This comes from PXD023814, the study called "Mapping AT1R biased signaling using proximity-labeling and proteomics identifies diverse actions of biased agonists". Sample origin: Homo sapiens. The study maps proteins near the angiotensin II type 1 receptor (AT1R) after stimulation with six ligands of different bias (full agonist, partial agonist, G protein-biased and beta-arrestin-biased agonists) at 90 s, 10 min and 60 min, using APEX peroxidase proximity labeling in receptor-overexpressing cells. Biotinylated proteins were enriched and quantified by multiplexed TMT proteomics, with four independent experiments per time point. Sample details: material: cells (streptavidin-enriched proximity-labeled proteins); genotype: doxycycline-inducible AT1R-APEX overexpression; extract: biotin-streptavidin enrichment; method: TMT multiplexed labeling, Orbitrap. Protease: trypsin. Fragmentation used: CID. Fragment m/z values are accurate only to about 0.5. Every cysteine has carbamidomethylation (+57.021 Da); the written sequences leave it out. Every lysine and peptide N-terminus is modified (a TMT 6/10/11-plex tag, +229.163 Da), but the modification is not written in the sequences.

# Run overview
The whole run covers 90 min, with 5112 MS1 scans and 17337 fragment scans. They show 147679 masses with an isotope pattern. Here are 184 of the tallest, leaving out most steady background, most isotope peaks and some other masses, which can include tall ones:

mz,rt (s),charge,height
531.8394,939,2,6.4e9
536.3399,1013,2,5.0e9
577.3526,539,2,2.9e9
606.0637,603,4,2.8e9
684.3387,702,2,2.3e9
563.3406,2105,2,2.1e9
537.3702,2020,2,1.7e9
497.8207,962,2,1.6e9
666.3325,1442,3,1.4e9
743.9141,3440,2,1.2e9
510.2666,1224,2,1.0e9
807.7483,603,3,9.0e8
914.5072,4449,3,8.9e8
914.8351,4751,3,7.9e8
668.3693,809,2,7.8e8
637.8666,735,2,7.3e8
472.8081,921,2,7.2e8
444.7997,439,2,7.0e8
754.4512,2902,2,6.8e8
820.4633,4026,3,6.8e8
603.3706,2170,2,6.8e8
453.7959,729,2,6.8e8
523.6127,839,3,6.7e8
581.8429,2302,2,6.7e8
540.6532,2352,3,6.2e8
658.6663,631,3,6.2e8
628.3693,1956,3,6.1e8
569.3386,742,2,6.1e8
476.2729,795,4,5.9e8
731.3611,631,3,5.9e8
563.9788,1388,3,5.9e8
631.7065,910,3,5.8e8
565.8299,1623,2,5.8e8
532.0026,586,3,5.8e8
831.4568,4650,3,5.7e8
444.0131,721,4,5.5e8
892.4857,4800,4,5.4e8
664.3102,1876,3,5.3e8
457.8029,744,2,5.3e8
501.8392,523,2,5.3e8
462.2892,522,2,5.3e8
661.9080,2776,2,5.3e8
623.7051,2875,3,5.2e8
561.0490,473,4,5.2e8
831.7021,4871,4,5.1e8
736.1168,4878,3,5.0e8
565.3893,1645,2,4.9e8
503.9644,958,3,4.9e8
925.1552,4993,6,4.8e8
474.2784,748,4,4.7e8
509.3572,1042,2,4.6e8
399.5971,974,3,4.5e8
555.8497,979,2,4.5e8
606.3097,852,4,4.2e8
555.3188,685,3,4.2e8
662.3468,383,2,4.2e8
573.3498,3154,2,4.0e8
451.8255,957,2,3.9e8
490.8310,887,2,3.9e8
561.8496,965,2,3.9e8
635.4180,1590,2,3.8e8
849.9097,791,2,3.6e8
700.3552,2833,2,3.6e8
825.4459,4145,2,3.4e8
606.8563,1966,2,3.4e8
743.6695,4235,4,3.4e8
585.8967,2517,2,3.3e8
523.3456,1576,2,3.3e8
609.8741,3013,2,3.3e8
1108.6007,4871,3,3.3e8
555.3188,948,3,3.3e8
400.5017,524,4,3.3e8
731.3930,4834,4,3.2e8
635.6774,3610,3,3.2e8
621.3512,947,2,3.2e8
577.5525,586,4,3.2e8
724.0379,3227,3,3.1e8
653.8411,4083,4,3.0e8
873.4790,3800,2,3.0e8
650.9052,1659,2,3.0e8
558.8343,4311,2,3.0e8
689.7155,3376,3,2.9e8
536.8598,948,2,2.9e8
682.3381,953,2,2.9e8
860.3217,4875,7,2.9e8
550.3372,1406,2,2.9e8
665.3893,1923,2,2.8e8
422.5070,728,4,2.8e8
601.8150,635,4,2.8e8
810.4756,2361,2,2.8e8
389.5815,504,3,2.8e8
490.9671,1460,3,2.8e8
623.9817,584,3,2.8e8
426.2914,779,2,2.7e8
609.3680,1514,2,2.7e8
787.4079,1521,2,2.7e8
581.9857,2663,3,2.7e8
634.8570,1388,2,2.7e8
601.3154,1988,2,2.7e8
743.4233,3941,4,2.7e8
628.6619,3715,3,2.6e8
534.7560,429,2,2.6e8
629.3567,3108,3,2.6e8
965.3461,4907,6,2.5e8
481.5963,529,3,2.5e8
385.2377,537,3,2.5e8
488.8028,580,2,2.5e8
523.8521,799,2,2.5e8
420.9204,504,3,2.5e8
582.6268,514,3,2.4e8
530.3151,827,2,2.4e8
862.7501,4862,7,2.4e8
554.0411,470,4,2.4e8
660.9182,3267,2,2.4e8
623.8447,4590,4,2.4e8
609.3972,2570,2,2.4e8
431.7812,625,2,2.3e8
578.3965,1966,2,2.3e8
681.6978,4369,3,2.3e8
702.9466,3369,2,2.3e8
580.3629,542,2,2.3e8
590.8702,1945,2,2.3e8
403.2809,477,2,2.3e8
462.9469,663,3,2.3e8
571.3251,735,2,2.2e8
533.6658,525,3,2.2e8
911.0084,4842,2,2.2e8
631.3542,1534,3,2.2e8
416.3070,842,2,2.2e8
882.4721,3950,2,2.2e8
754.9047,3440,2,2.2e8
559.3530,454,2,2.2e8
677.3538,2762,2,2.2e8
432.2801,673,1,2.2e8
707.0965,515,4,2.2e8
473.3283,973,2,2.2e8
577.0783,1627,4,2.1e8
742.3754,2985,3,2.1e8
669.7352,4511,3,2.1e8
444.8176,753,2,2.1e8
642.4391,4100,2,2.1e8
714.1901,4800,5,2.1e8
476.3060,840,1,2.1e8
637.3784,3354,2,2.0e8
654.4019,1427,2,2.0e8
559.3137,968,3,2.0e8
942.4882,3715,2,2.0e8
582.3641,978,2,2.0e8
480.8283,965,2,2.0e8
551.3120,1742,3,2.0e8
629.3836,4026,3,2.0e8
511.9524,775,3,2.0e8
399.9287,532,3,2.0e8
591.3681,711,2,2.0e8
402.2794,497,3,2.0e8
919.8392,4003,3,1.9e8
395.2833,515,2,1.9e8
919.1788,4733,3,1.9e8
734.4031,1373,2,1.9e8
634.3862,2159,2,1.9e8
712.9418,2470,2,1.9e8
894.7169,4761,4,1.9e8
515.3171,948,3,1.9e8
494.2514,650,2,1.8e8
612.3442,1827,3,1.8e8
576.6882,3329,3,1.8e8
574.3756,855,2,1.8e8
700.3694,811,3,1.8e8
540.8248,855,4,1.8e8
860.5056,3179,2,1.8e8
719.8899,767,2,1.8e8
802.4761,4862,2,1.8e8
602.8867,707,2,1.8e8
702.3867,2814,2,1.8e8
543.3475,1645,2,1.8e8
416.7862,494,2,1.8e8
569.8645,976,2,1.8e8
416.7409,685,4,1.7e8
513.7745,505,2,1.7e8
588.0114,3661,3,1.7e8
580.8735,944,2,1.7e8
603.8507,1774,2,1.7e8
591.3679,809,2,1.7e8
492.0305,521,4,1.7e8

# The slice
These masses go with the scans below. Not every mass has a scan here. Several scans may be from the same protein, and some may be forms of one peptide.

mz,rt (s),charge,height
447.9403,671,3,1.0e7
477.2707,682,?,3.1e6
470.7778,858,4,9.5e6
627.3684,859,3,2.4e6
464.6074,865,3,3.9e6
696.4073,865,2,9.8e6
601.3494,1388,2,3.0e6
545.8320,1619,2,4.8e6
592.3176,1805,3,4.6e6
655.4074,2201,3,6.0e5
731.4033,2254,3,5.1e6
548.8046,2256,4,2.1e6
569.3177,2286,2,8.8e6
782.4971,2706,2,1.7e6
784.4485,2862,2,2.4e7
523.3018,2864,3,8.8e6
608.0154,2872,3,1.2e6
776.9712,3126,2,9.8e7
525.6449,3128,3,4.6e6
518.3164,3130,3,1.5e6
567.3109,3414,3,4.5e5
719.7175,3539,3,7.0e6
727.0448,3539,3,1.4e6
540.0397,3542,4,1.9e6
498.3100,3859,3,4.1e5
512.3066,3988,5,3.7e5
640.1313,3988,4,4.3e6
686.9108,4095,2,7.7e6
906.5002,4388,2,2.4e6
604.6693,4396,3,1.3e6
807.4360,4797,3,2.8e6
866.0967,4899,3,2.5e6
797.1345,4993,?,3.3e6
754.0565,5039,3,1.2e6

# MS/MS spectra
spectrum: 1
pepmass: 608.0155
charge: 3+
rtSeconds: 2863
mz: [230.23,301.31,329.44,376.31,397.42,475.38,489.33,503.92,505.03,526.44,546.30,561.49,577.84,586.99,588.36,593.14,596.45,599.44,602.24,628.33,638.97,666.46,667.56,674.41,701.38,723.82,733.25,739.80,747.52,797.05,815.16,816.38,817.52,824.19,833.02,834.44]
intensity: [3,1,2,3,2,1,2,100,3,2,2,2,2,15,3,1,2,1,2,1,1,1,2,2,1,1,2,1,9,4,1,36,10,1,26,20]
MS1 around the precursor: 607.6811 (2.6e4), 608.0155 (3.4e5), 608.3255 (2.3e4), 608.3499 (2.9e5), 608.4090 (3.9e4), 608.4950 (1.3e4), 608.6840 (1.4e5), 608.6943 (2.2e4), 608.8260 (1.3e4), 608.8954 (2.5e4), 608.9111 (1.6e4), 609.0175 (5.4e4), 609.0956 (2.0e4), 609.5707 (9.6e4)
Likeliest peptide: unassigned

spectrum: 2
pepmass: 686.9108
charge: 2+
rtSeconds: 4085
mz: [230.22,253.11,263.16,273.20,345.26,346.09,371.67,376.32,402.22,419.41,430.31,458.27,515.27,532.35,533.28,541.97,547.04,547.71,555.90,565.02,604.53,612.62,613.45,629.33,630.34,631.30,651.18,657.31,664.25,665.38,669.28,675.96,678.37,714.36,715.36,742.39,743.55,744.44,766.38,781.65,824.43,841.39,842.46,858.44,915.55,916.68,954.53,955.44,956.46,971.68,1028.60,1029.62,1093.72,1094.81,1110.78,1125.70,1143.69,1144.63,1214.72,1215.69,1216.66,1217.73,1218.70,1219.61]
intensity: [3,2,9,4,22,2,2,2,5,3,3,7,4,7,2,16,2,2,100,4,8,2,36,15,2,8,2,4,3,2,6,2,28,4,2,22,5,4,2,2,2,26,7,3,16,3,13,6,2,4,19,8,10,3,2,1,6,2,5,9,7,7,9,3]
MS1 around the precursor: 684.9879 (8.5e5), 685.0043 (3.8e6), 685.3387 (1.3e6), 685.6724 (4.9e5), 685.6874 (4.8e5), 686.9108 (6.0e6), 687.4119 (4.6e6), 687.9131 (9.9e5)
Likeliest peptide: DLGNLVLRPF
Assignment confidence: confident, 99%
Protein: Tetratricopeptide repeat protein 1 (TTC1, Q99614)
Assignments: y2 263.16, y4 532.35, y5 631.30, y7 858.44, y8 915.55, y9 1028.60, b1 345.26, b2 458.27, b4 629.33, b5 742.39, b6 841.39, b7 954.53, b8++ 555.90, b9++ 604.53, y3-NH3 402.22, b6-NH3 824.43, b8-NH3 1093.72, a2 430.31, a5 714.36, y4 isotope 533.28, b4 isotope 630.34, b5 isotope 743.55, b6 isotope 842.46, y8 isotope 916.68, b7 isotope 955.44, y9 isotope 1029.62, b8-NH3 isotope 1094.81

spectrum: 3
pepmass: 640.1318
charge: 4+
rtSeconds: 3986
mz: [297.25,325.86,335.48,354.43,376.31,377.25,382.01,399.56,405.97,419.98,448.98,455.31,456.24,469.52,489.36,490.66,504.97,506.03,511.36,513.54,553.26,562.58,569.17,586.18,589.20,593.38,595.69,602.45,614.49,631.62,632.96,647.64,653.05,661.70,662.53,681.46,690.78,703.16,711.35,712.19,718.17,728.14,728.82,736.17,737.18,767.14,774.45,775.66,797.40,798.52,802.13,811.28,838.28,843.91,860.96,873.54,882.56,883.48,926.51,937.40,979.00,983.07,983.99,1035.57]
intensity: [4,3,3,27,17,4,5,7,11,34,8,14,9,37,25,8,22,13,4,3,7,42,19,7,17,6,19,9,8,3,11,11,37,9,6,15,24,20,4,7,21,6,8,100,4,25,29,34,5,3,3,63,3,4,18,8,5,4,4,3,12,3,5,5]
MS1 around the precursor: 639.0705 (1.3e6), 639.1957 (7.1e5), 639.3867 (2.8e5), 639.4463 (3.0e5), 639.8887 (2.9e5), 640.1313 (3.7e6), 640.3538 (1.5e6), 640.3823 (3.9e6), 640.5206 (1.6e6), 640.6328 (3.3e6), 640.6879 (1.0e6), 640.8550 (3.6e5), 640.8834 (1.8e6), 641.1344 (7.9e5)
Likeliest peptide: ILHGGMVAQQGLLHVGDIIK
Assignment confidence: confident, 99%
Protein: MAGUK p55 subfamily member 2 (MPP2, Q14168)
Assignments: y1 376.31, y2 489.36, y3 602.45, y6 873.54, y10++ 647.64, y11++ 711.35, y12++ 775.66, y13++ 811.28, y14++ 860.96, y17++ 983.07, b3 593.38, b3++ 297.25, b4++ 325.86, b5++ 354.43, b6++ 419.98, b7 937.40, b7++ 469.52, b8++ 504.97, b9++ 569.17, b10++ 632.96, b11++ 661.70, b12++ 718.17, b15+++ 595.69, b16+++ 614.49, b17++ 979.00, b14+++ or y8++ 562.58, b17+++ or b11-NH3++ 653.05, y5 or b13++ 774.45, y1 isotope 377.25

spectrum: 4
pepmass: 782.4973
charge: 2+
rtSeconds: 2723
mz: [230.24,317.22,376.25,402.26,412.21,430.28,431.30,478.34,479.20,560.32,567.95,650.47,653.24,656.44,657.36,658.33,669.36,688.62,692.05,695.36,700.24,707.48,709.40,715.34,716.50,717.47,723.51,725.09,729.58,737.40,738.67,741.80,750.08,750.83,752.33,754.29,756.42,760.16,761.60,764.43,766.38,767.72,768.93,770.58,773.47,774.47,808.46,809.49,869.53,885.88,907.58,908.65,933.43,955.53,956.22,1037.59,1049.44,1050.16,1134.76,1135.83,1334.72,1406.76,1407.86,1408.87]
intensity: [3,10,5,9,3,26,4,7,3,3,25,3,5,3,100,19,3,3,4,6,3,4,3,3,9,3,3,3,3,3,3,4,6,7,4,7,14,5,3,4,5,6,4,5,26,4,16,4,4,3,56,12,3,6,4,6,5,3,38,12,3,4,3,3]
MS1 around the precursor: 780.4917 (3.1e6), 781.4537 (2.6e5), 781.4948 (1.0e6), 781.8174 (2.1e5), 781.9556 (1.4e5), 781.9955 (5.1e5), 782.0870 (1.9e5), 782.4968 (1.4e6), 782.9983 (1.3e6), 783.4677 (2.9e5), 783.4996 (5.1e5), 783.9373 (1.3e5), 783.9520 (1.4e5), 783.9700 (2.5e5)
Likeliest peptide: SLPPALVPPSK
Assignment confidence: confident, 99%
Protein: Epidermal growth factor receptor substrate 15 (EPS15, P42566)
Assignments: y1 376.25, y3 560.32, y4 657.36, y5 756.42, y6 869.53, y8 1037.59, y9 1134.76, y9++ 567.95, b1 317.22, b2 430.28, b5 695.36, b6 808.46, b7 907.58, b2-H2O 412.21, a2 402.26, precursor-H2O++ 773.47, b2 isotope 431.30, y4 isotope 658.33, b6 isotope 809.49, b7 isotope 908.65, y9 isotope 1135.83

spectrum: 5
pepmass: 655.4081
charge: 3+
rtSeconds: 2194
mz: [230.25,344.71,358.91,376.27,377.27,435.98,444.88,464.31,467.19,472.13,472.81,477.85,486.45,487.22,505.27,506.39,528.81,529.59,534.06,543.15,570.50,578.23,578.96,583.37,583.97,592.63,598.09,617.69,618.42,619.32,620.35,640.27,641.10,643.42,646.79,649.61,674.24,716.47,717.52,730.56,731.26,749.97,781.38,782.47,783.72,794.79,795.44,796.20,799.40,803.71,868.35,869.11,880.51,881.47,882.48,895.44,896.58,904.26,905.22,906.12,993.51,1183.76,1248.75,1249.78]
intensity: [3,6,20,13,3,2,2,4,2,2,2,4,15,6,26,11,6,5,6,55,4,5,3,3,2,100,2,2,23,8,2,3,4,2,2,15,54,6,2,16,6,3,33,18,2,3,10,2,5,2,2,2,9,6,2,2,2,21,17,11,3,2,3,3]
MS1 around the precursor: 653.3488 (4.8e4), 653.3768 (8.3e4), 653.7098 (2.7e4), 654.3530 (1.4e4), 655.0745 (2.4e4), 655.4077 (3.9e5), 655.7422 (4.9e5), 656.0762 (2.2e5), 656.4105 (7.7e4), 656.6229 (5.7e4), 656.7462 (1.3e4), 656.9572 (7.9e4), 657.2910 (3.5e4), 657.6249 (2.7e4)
Likeliest peptide: KEPGTLVYIEK
Assignment confidence: confident, 99%
Protein: Sickle tail protein homolog (KIAA1217, Q5T5P2)
Assignments: y1 376.27, y2 505.27, y3 618.42, y4 781.38, y5 880.51, y6 993.51, y9 1248.75, b2 716.47, b2++ 358.91, b5++ 486.45, b6++ 543.15, b7 1183.76, b7++ 592.63, b8++ 674.24, b9++ 730.56, b7-H2O++ 583.37, b10++ or b3-H2O 795.44, precursor-H2O+++ 649.61, y1 isotope 377.27, y2 isotope 506.39, y3 isotope 619.32, b2 isotope 717.52, y4 isotope 782.47, y5 isotope 881.47, y9 isotope 1249.78

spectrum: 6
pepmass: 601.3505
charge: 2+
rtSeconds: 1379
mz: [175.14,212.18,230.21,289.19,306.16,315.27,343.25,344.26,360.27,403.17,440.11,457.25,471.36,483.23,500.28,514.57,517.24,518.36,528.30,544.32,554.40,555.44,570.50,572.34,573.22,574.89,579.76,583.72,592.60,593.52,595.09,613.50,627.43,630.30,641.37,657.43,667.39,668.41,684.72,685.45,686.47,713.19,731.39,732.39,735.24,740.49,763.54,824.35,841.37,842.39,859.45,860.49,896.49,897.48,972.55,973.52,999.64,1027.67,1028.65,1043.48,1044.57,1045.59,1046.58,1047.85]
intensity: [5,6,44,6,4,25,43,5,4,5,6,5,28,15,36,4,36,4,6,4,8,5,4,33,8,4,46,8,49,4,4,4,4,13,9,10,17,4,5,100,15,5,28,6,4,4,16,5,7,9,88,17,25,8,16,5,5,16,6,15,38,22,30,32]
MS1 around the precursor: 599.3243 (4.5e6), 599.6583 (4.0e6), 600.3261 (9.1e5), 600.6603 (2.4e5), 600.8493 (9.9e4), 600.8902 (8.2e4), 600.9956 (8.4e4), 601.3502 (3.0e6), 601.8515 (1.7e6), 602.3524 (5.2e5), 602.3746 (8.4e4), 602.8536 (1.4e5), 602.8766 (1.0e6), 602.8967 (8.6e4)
Likeliest peptide: IQTLPNMR
Assignment confidence: confident, 99%
Protein: Apoptosis-stimulating of p53 protein 2 (TP53BP2, Q13625)
Assignments: y1 175.14, y2 306.16, y4 517.24, y5 630.30, y6 731.39, y7 859.45, b1 343.25, b2 471.36, b3 572.34, b4 685.45, b6 896.49, b7 1027.67, y2-NH3 289.19, y3-NH3 403.17, y4-NH3 500.28, y7-H2O 841.37, y7-NH3 842.39, b3-H2O 554.40, b4-H2O 667.39, a1 315.27, a3 544.32, a4 657.43, a7 999.64, precursor-H2O++ 592.60, y4 isotope 518.36, b3 isotope 573.22, b4 isotope 686.47, y6 isotope 732.39, y7 isotope 860.49, b6 isotope 897.48, b7 isotope 1028.65

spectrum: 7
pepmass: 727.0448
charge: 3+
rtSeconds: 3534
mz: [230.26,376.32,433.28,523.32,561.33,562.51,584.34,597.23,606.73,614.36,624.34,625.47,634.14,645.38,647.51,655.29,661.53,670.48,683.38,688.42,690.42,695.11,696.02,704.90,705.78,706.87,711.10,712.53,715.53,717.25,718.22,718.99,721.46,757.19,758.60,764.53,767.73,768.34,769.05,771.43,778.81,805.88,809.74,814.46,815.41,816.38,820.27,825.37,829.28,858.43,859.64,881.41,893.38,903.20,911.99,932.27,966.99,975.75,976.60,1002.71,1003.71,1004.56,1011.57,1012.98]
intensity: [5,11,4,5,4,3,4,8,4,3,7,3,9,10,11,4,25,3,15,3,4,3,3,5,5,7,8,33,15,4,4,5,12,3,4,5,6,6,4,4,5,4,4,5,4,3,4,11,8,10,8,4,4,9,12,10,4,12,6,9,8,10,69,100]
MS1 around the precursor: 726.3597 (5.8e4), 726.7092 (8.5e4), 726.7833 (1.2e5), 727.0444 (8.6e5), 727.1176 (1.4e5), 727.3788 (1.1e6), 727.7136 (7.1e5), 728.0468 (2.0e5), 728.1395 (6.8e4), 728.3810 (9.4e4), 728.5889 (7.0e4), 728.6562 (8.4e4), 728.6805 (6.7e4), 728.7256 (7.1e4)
Likeliest peptide: STLNPQWNESFTFK with a sodium ion in place of a proton (+21.982 Da); the site is not settled
Assignment confidence: fairly confident, 90%
Protein: Protein kinase C alpha type (PRKCA, P17252)
Assignments: y1 376.32, y2 523.32, y3 624.34, y4 771.43, y5 858.43, y8++ 655.29, y11++ 825.37, y12++ 881.41, y13++ 932.27, b4 645.38, b9++ 661.53, b10++ 704.90, b12++ 829.28, y3 isotope 625.47

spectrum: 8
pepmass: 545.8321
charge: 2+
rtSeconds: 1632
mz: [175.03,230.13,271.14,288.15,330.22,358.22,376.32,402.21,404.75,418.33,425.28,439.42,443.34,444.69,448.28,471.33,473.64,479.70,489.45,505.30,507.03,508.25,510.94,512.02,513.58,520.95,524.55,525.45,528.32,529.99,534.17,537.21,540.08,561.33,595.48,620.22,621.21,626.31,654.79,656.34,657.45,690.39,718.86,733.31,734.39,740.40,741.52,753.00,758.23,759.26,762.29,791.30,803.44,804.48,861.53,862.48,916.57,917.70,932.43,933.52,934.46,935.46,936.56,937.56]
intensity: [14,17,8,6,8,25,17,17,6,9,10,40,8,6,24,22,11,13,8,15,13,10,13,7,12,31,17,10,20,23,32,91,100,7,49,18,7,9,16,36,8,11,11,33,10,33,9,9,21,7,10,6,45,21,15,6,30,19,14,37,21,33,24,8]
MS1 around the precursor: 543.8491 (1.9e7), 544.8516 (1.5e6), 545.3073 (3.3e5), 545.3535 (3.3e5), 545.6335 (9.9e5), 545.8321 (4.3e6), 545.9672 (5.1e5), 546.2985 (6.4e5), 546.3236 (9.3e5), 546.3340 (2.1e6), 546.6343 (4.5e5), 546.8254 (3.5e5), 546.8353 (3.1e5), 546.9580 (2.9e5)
Likeliest peptide: QIGQFLR
Assignment confidence: confident, 98%
Protein: Cationic amino acid transporter 2 (SLC7A2, P52569)
Assignments: y1 175.03, y2 288.15, y5 620.22, y6 733.31, b1 358.22, b2 471.33, b3 528.32, b4 656.34, b5 803.44, b6 916.57, y2-NH3 271.14, a1 330.22, a2 443.34, precursor-H2O++ 537.21, y5 isotope 621.21, b4 isotope 657.45, y6 isotope 734.39, b5 isotope 804.48, b6 isotope 917.70

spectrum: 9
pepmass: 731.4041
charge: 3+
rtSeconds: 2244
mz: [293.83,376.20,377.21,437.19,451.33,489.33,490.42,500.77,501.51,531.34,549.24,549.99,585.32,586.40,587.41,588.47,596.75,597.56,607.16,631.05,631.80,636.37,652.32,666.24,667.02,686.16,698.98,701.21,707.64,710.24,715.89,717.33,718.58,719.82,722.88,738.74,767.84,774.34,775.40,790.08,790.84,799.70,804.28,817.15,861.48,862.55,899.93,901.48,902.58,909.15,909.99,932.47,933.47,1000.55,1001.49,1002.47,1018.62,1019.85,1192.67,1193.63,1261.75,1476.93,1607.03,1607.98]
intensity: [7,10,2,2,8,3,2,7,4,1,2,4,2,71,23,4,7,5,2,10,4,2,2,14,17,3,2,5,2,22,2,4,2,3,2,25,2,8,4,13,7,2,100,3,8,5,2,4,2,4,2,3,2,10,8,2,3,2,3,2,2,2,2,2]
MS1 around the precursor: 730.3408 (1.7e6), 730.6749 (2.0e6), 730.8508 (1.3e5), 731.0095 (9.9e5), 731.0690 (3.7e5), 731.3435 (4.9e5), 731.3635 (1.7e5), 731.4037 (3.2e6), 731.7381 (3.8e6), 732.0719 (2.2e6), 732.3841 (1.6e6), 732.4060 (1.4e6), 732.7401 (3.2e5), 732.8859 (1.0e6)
Likeliest peptide: RPMASEVPYASGMPIK
Assignment confidence: confident, 99%
Protein: Isoform 2 of Phosphatidylinositol 4-phosphate 5-kinase type-1 alpha (PIP5K1A, Q99755-2) (or a close relative)
Assignments: y1 376.20, y2 489.33, y3 586.40, y3++ 293.83, y4 717.33, y5 774.34, y6 861.48, y7 932.47, y9 1192.67, y9++ 596.75, y13++ 790.08, b6 901.48, b6++ 451.33, b7 1000.55, b7++ 500.77, b8++ 549.24, b9++ 631.05, b10++ 666.24, b11++ 710.24, b12++ 738.74, b13++ 804.28, b15++ 909.15, y1 isotope 377.21, y3 isotope 587.41, y5 isotope 775.40, y6 isotope 862.55, b6 isotope 902.58, y7 isotope 933.47, b7 isotope 1001.49, y9 isotope 1193.63

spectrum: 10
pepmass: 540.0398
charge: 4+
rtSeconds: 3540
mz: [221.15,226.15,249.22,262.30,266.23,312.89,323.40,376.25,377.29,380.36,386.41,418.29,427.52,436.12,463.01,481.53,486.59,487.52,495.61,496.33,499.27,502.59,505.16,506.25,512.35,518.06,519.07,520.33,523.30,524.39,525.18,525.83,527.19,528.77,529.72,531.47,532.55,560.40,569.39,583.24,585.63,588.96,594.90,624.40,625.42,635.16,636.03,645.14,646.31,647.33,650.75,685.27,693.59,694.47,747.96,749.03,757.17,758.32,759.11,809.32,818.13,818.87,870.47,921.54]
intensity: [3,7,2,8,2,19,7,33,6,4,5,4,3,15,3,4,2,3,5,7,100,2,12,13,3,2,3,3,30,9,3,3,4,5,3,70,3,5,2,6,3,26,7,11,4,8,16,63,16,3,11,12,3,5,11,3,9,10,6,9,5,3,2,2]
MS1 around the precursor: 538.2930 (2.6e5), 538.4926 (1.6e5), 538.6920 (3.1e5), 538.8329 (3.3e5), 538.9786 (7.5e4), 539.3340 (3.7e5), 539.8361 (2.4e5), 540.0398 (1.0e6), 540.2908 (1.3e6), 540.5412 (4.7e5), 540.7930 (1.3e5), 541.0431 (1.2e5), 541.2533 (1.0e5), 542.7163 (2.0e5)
Compared with scan 7, the neutral mass is about 21.98 Da lighter. Recurring here: that scan's y1, y2 and y3. Moved by the same mass, divided by the ion's charge: scan 7's b9++ to 650.75.
Likeliest peptide: STLNPQWNESFTFK
Assignment confidence: confident, 99%
Protein: Protein kinase C alpha type (PRKCA, P17252)
Assignments: y1 376.25, y2 523.30, y2++ 262.30, y3 624.40, y3++ 312.89, y10++ 757.17, b2 418.29, b3 531.47, b7++ 528.77, b9++ 650.75, y2-NH3 506.25, y10-H2O++ 747.96, b11-H2O++ 758.32, y1 isotope 377.29, y2 isotope 524.39, b3 isotope 532.55, y3 isotope 625.42

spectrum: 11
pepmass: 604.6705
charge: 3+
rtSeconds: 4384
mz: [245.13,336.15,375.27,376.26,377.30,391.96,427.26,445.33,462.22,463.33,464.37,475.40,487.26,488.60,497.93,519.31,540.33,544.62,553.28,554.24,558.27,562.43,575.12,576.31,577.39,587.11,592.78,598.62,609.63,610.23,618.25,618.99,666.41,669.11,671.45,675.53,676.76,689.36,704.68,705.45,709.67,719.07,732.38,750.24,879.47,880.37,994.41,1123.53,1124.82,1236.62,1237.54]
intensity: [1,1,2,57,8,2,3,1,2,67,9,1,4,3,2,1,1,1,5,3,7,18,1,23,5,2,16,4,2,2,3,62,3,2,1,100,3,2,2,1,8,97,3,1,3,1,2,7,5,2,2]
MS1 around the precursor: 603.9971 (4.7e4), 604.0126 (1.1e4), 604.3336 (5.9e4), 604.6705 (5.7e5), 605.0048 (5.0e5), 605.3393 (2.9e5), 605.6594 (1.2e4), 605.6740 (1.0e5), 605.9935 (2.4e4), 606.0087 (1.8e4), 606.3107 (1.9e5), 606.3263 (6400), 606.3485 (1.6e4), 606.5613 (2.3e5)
Likeliest peptide: AWSGTFDELLSK
Assignment confidence: confident, 99%
Protein: Cationic amino acid transporter 2 (SLC7A2, P52569)
Assignments: y1 376.26, y2 463.33, y3 576.31, y4 689.36, b2 487.26, b5 732.38, b6 879.47, b8 1123.53, b8++ 562.43, b9 1236.62, b9++ 618.99, b10++ 675.53, b11++ 719.07, b8-H2O++ 553.28, b10-H2O++ 666.41, b11-H2O++ 709.67, precursor-H2O+++ 598.62, y1 isotope 377.30, y2 isotope 464.37, y3 isotope 577.39, b6 isotope 880.37

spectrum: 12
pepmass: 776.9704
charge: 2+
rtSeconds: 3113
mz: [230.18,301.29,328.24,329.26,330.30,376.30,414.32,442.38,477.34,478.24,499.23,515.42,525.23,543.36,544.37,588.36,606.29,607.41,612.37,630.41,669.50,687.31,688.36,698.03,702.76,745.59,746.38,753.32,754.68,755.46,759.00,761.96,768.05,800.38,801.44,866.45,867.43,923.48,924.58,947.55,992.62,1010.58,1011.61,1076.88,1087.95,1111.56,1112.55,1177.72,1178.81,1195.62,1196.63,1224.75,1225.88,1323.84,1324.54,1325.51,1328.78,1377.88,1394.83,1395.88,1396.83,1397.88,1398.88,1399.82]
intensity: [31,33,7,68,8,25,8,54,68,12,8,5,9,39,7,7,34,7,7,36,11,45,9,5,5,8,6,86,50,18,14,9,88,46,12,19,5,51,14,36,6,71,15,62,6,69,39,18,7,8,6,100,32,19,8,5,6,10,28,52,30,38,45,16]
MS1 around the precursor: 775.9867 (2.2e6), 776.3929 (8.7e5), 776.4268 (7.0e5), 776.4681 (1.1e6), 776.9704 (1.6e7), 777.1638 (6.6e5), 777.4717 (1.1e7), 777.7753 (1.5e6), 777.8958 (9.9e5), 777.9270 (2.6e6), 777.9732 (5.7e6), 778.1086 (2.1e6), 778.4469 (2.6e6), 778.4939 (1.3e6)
Likeliest peptide: VLTSGIFETK
Assignment confidence: confident, 99%
Protein: Guanine nucleotide-binding protein G(s) subunit alpha isoforms short (GNAS, P63092)
Assignments: y1 376.30, y2 477.34, y3 606.29, y4 753.32, y5 866.45, y6 923.48, y7 1010.58, y8 1111.56, y9 1224.75, b1 329.26, b2 442.38, b3 543.36, b4 630.41, b5 687.31, b6 800.38, b7 947.55, b9 1177.72, y3-H2O 588.36, y7-H2O 992.62, b3-H2O 525.23, b4-H2O 612.37, b5-H2O 669.50, a1 301.29, a2 414.32, a3 515.42, precursor-H2O++ 768.05, y2 isotope 478.24, b3 isotope 544.37, y3 isotope 607.41, b5 isotope 688.36, b6 isotope 801.44, y5 isotope 867.43, y6 isotope 924.58, y7 isotope 1011.61, y8 isotope 1112.55, b9 isotope 1178.81, y9 isotope 1225.88

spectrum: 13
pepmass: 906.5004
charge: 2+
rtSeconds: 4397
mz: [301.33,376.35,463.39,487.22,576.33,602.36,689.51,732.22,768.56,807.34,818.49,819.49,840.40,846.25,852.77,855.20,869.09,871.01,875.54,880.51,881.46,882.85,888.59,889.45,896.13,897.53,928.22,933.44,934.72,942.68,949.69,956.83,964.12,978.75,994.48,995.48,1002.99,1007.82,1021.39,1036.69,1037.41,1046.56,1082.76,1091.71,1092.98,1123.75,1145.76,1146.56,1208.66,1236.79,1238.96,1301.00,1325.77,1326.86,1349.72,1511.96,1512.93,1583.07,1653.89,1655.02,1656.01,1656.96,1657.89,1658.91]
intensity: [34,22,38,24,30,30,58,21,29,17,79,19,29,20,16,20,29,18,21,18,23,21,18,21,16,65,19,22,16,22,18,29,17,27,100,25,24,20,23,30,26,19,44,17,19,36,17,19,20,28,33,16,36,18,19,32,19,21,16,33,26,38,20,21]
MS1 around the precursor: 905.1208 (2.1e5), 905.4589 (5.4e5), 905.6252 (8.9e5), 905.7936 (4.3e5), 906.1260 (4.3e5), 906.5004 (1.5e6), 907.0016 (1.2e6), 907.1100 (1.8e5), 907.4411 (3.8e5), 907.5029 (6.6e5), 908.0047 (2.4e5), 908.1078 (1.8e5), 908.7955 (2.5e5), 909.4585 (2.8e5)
The same neutral mass as scan 11, at another charge and at about the same time. Recurring here: scan 11's b2, b5, b8, b9, y1, y2, y3 and y4.
Likeliest peptide: AWSGTFDELLSK
Assignment confidence: confident, 99%
Protein: Cationic amino acid transporter 2 (SLC7A2, P52569)
Assignments: y1 376.35, y2 463.39, y3 576.33, y4 689.51, y5 818.49, y6 933.44, y9 1238.96, y10 1325.77, y11 1511.96, b1 301.33, b2 487.22, b5 732.22, b7 994.48, b8 1123.75, b9 1236.79, b10 1349.72, a9 1208.66, precursor-H2O++ 897.53, y5 isotope 819.49, b7 isotope 995.48, y10 isotope 1326.86, y11 isotope 1512.93

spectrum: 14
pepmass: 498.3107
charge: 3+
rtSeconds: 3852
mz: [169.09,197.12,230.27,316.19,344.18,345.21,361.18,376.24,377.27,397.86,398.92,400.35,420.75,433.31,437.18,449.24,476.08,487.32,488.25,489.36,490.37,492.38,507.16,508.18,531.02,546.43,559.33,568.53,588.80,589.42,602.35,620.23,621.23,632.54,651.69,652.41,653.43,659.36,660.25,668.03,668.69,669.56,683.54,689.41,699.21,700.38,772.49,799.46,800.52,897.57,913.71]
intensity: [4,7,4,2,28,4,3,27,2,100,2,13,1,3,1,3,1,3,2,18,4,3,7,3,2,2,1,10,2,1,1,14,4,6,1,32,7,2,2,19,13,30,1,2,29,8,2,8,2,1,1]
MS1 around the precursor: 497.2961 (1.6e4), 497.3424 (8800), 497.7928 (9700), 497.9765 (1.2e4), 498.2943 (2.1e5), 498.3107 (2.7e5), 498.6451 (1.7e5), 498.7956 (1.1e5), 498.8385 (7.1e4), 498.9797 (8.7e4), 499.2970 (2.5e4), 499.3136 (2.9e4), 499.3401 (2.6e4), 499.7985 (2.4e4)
Likeliest peptide: SGLPDLILGK with a sodium ion in place of a proton (+21.982 Da) (unlocalised)
Assignment confidence: tentative, 40%
Other contenders: something else (tentative, 60%)
Protein: Epidermal growth factor receptor substrate 15 (EPS15, P42566), if the peptide is right
Assignments: y1 376.24, y2 433.31, b3 487.32, b5++ 361.18, precursor-H2O+++ 492.38, y1 isotope 377.27

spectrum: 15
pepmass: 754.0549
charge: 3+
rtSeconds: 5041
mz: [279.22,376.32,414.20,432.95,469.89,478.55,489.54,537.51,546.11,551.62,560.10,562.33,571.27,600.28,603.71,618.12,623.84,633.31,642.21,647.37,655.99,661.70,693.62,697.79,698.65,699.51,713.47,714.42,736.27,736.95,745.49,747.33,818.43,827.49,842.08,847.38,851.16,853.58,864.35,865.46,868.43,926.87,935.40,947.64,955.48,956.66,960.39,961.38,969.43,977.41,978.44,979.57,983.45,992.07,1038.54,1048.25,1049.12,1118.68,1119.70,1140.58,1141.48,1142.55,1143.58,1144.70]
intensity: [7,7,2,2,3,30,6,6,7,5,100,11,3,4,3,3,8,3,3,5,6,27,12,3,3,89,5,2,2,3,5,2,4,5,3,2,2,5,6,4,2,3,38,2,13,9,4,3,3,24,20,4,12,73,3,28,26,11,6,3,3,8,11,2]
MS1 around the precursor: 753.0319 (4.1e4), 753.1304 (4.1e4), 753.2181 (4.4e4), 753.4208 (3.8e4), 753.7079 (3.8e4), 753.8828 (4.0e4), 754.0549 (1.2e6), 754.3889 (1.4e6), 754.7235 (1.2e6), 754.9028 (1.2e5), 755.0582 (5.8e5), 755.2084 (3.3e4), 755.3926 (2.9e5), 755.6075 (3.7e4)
Likeliest peptide: LEQLNQYPDFNNYLIF
Assignment confidence: fairly confident, 90%
Protein: Transportin-1 (TNPO1, Q92973)
Assignments: y2 279.22, y9 1142.55, b3 600.28, b4 713.47, b5 827.49, b6 955.48, b6++ 478.55, b7 1118.68, b7++ 560.10, b13++ 935.40, b15++ 1048.25, b4 isotope 714.42, b6 isotope 956.66, b7 isotope 1119.70

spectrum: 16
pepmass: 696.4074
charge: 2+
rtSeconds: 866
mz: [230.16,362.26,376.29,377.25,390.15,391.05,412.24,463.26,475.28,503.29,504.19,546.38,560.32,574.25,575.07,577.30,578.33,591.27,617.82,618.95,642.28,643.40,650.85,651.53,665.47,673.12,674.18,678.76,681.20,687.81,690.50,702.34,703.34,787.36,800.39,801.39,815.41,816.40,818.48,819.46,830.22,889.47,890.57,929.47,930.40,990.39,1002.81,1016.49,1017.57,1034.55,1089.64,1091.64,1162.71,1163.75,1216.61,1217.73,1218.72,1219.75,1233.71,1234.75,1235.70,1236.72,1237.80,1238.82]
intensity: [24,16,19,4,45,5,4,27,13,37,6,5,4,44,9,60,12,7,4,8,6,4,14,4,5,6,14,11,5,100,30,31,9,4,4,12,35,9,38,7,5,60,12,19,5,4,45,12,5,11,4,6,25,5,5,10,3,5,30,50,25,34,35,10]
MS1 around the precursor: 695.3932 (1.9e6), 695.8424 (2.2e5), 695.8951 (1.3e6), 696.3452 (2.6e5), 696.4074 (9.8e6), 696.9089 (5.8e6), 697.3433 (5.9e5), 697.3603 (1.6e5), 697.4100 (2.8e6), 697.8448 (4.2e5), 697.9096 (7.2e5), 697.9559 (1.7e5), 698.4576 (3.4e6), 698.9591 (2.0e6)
Likeliest peptide: CLAQINSK
Assignment confidence: confident, 99%
Protein: Cationic amino acid transporter 2 (SLC7A2, P52569)
Assignments: y1 376.29, y2 463.26, y3 577.30, y4 690.50, y5 818.48, y6 889.47, b1 390.15, b2 503.29, b3 574.25, b4 702.34, b5 815.41, b6 929.47, b7 1016.49, y3-NH3 560.32, y5-H2O 800.39, y5-NH3 801.39, a1 362.26, a2 475.28, a3 546.38, a5 787.36, precursor-H2O++ 687.81, y1 isotope 377.25, b1 isotope 391.05, b2 isotope 504.19, b3 isotope 575.07, y3 isotope 578.33, b4 isotope 703.34, b5 isotope 816.40, y5 isotope 819.46, y6 isotope 890.57, b6 isotope 930.40, b7 isotope 1017.57

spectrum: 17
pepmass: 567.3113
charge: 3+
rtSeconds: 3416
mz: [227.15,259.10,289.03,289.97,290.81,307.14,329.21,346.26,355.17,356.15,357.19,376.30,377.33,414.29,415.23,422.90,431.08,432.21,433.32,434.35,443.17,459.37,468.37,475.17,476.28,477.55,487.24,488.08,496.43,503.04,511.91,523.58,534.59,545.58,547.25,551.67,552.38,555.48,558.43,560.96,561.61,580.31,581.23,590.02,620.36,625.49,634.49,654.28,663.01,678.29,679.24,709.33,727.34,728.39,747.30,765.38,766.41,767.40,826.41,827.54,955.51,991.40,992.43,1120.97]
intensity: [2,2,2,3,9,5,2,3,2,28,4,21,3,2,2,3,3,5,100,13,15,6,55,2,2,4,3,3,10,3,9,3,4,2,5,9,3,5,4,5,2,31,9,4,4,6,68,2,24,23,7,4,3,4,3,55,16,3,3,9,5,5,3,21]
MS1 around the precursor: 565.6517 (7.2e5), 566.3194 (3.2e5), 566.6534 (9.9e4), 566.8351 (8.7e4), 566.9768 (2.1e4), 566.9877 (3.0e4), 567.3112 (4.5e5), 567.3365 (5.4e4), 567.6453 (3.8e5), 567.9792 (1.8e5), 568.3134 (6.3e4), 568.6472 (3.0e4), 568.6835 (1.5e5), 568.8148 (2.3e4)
Likeliest peptide: VFAMSPEEFGK
Assignment confidence: confident, 99%
Protein: Dematin (DMTN, Q08495)
Assignments: y1 376.30, y2 433.32, y3 580.31, y3++ 290.81, y4 709.33, y4++ 355.17, y6++ 468.37, y7++ 511.91, b1 329.21, b3 547.25, b4 678.29, b5 765.38, b7++ 496.43, b9++ 634.49, b10++ 663.01, b8-H2O++ 551.67, y1 isotope 377.33, y2 isotope 434.35, y3 isotope 581.23, b4 isotope 679.24, b5 isotope 766.41

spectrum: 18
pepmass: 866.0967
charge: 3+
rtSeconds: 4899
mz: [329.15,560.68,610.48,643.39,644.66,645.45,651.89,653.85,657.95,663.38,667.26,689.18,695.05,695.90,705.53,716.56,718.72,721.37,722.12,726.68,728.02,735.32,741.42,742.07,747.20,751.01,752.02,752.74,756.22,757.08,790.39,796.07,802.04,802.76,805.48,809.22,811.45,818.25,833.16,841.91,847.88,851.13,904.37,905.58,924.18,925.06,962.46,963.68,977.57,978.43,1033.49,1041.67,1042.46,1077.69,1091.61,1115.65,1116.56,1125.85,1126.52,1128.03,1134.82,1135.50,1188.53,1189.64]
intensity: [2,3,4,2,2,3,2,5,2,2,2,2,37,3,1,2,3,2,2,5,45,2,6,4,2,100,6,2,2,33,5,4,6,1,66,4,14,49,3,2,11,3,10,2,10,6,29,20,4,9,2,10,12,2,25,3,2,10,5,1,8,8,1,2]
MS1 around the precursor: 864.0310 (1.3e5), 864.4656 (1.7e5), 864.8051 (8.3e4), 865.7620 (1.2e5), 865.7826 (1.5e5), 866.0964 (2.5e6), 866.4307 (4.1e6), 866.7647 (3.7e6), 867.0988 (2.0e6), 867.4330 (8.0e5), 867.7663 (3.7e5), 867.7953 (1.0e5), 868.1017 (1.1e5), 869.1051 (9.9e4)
Likeliest peptide: FMLEPDPEHRPDIFQVSYF
Assignment confidence: confident, 99%
Protein: BMP-2-inducible protein kinase (BMP2K, Q9NSY1)
Assignments: y2 329.15, y6 790.39, y9 1115.65, y13++ 818.25, y15++ 924.18, b6 962.46, b10++ 741.42, b12++ 847.88, b13++ 904.37, b14++ 977.57, b15++ 1041.67, b15+++ 695.05, b16+++ 728.02, b17++ 1134.82, b17+++ 757.08, b18+++ 811.45, b7-NH3 1042.46, b17-H2O++ 1125.85, y9 isotope 1116.56

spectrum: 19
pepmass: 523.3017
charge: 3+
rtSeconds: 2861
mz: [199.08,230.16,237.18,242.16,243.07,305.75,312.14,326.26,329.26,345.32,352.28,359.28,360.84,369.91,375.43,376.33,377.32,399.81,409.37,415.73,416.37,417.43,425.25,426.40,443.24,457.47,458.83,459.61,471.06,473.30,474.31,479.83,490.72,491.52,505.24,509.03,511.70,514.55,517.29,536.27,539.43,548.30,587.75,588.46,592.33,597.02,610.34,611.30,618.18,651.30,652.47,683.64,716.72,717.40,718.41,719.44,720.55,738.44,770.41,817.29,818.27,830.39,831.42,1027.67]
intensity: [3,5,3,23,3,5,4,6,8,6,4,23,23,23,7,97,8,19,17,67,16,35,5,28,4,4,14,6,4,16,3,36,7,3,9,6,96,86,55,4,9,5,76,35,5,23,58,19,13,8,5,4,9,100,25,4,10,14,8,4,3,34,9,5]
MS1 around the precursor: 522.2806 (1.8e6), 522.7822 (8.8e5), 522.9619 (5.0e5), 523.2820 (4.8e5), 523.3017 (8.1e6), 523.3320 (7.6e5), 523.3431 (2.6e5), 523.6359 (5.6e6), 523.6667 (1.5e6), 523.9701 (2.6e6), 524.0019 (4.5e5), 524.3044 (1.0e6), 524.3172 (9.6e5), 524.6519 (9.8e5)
Likeliest peptide: DCLVLQSFK
Assignment confidence: confident, 99%
Protein: Isoform 2 of Phosphatidylinositol 4-phosphate 5-kinase type-1 alpha (PIP5K1A, Q99755-2) (or a close relative)
Assignments: y1 376.33, y3 610.34, y3++ 305.75, y4 738.44, y4++ 369.91, y5++ 426.40, b1 345.32, b2 505.24, b3 618.18, b4 717.40, b5 830.39, b5++ 415.73, b6++ 479.83, b8++ 597.02, y3-H2O 592.33, y4-H2O++ 360.84, y5-H2O++ 417.43, b7-H2O++ 514.55, b8-H2O++ 587.75, b4++ or y1-NH3 359.28, precursor-H2O+++ 517.29, y1 isotope 377.32, y3 isotope 611.30, b4 isotope 718.41, b5 isotope 831.42

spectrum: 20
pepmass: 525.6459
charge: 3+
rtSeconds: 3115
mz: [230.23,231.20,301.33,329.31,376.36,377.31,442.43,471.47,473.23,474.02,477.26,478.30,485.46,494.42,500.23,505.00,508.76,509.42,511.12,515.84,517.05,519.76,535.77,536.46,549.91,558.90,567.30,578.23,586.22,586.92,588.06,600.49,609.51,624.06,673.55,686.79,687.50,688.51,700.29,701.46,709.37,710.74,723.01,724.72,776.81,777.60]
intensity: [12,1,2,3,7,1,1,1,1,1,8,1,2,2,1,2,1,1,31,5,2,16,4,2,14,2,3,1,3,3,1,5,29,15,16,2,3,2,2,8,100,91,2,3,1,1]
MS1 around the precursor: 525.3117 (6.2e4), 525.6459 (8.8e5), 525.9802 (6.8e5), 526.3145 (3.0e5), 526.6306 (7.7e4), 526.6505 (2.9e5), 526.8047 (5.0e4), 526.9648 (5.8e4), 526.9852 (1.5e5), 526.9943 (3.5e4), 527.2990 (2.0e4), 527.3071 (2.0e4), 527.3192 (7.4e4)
Likeliest peptide: VLTSGIFETK, carrying a sodium ion in place of a proton (+21.982 Da) at an undetermined site
Assignment confidence: tentative, 40%
Other contenders: something else (tentative, 60%)
Protein: Guanine nucleotide-binding protein G(s) subunit alpha isoforms short (GNAS, P63092), if the peptide is right
Assignments: y1 376.36, y2 477.26, y8++ 567.30, y9++ 624.06, b1 329.31, b5 687.50, b8++ 549.91, b9++ 600.49, precursor-H2O+++ 519.76, y1 isotope 377.31, y2 isotope 478.30

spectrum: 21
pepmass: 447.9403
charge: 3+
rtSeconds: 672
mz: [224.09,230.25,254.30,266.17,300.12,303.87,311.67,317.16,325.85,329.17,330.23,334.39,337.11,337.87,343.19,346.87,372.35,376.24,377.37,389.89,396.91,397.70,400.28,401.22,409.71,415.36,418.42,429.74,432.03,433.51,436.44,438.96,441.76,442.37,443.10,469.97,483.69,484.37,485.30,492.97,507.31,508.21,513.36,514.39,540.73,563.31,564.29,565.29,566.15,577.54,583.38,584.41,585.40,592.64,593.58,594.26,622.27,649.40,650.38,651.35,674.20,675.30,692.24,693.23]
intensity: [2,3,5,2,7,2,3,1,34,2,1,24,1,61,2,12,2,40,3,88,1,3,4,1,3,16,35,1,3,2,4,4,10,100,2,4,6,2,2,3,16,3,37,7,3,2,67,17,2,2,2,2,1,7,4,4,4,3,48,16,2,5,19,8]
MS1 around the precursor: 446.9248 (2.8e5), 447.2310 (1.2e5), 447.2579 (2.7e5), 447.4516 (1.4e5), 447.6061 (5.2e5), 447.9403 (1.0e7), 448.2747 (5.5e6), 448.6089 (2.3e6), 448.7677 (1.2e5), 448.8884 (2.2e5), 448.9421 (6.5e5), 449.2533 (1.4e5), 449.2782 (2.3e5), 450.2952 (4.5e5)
Likeliest peptide: GLIHQGMK
Assignment confidence: confident, 99%
Protein: Protein kinase C alpha type (PRKCA, P17252) (or a close relative)
Assignments: y1 376.24, y2 507.31, y3 564.29, y4 692.24, y4++ 346.87, y5++ 415.36, b2 400.28, b3 513.36, b4 650.38, b4++ 325.85, b5++ 389.89, b6++ 418.42, y1 isotope 377.37, b2 isotope 401.22, y2 isotope 508.21, b3 isotope 514.39, y3 isotope 565.29, b4 isotope 651.35, y4 isotope 693.23

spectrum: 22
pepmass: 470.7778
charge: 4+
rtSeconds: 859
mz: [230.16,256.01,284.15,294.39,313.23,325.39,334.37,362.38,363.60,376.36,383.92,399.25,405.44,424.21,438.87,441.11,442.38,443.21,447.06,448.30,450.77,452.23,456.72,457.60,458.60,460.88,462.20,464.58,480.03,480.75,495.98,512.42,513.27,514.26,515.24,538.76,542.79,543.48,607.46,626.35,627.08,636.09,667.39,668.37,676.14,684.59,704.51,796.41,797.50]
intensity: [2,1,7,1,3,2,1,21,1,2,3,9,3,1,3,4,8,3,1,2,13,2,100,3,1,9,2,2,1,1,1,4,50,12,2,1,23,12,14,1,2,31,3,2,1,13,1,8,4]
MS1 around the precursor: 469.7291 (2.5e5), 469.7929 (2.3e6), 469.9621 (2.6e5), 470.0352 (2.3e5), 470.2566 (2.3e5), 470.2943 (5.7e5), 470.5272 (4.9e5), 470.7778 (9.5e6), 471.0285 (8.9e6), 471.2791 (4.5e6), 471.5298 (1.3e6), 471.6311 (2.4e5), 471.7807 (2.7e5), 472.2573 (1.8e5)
Likeliest peptide: VLAPGEFGNHRPK
Assignment confidence: confident, 99%
Protein: BMP-2-inducible protein kinase (BMP2K, Q9NSY1)
Assignments: y4++ 383.92, y7++ 542.79, y7+++ 362.38, y8++ 607.46, y9++ 636.09, y10++ 684.59, y10+++ 456.72, b2 442.38, b3 513.27, b5 667.39, b6 796.41, b2 isotope 443.21, b3 isotope 514.26, b5 isotope 668.37, b6 isotope 797.50

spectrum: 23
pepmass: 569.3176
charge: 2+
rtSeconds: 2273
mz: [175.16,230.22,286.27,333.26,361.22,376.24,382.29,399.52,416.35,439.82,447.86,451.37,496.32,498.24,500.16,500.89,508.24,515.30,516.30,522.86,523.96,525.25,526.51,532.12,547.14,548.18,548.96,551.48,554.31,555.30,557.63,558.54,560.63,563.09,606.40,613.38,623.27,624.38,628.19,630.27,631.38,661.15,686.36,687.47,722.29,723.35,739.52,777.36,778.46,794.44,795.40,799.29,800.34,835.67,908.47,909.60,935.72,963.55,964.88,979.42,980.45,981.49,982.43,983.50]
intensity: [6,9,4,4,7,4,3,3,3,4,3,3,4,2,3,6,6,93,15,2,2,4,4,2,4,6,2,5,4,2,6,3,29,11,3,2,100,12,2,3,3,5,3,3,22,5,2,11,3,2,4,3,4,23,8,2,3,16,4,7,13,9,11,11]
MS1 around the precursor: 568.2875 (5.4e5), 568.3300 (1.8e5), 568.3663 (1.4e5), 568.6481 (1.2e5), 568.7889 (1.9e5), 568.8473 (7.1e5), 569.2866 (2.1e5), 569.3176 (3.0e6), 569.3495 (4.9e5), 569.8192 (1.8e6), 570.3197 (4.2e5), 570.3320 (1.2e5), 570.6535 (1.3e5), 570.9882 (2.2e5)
Likeliest peptide: MFDVLQR
Assignment confidence: confident, 99%
Protein: Apoptosis-stimulating of p53 protein 2 (TP53BP2, Q13625)
Assignments: y1 175.16, y3 416.35, y4 515.30, y5 630.27, y6 777.36, b1 361.22, b2 508.24, b3 623.27, b4 722.29, b6 963.55, y4-NH3 498.24, y5-NH3 613.38, a1 333.26, precursor-H2O++ 560.63, y4 isotope 516.30, b3 isotope 624.38, b4 isotope 723.35, y6 isotope 778.46

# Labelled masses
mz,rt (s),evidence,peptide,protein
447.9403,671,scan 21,GLIHQGMK,PRKCA (or a close relative)
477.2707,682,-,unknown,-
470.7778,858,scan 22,VLAPGEFGNHRPK,BMP2K
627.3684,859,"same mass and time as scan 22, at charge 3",VLAPGEFGNHRPK,BMP2K
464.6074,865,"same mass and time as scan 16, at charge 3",CLAQINSK,SLC7A2
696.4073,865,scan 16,CLAQINSK,SLC7A2
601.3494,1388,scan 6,IQTLPNMR,TP53BP2
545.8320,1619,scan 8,QIGQFLR,SLC7A2
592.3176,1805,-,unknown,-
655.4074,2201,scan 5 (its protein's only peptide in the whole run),KEPGTLVYIEK,KIAA1217 (rests on one peptide)
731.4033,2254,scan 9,RPMASEVPYASGMPIK,PIP5K1A (or a close relative)
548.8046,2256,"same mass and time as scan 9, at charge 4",RPMASEVPYASGMPIK,PIP5K1A (or a close relative)
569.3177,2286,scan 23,MFDVLQR,TP53BP2
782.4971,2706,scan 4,SLPPALVPPSK,EPS15
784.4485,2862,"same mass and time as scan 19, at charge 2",DCLVLQSFK,PIP5K1A (or a close relative)
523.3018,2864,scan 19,DCLVLQSFK,PIP5K1A (or a close relative)
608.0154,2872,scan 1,unknown,-
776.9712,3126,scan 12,VLTSGIFETK,GNAS
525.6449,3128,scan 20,VLTSGIFETK with a sodium ion in place of a proton (+21.982 Da); the site is not settled (only a guess),"GNAS, if the peptide is right"
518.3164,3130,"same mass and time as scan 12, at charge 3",VLTSGIFETK,GNAS
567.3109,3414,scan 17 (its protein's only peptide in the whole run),VFAMSPEEFGK,DMTN (rests on one peptide)
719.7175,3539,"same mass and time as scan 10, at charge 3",STLNPQWNESFTFK,PRKCA
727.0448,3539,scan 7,STLNPQWNESFTFK + a sodium ion in place of a proton (+21.982 Da) (site open),PRKCA
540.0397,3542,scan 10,STLNPQWNESFTFK,PRKCA
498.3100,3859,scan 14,SGLPDLILGK with a sodium ion in place of a proton (+21.982 Da) (unlocalised) (only a guess),"EPS15, if the peptide is right"
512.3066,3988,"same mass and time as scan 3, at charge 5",ILHGGMVAQQGLLHVGDIIK,MPP2
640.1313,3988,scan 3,ILHGGMVAQQGLLHVGDIIK,MPP2
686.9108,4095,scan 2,DLGNLVLRPF,TTC1
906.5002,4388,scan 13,AWSGTFDELLSK,SLC7A2
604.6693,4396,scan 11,AWSGTFDELLSK,SLC7A2
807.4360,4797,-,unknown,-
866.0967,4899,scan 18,FMLEPDPEHRPDIFQVSYF,BMP2K
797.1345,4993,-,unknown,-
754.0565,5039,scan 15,LEQLNQYPDFNNYLIF,TNPO1

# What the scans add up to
- Scans 6 and 23: 2 peptides of Apoptosis-stimulating of p53 protein 2 (TP53BP2, Q13625). These scans cover residues 62-68 and 387-394 of its 1128 residues.
- Scans 7, 10 and 21: 2 peptides of Protein kinase C alpha type (PRKCA, P17252). These scans cover residues 124-131 and 217-230 of its 672 residues. 1 of the peptides could also come from a close relative.
- Scans 8, 11, 13 and 16: 3 peptides of Cationic amino acid transporter 2 (SLC7A2, P52569). These scans cover residues 133-151 and 376-383 of its 658 residues.
- Scans 9 and 19: 2 peptides of Isoform 2 of Phosphatidylinositol 4-phosphate 5-kinase type-1 alpha (PIP5K1A, Q99755-2). These scans cover residues 34-49 and 298-306 of its 500 residues. Each could also come from a close relative.
- Scans 18 and 22: 2 peptides of BMP-2-inducible protein kinase (BMP2K, Q9NSY1). These scans cover residues 296-314 and 398-410 of its 1161 residues.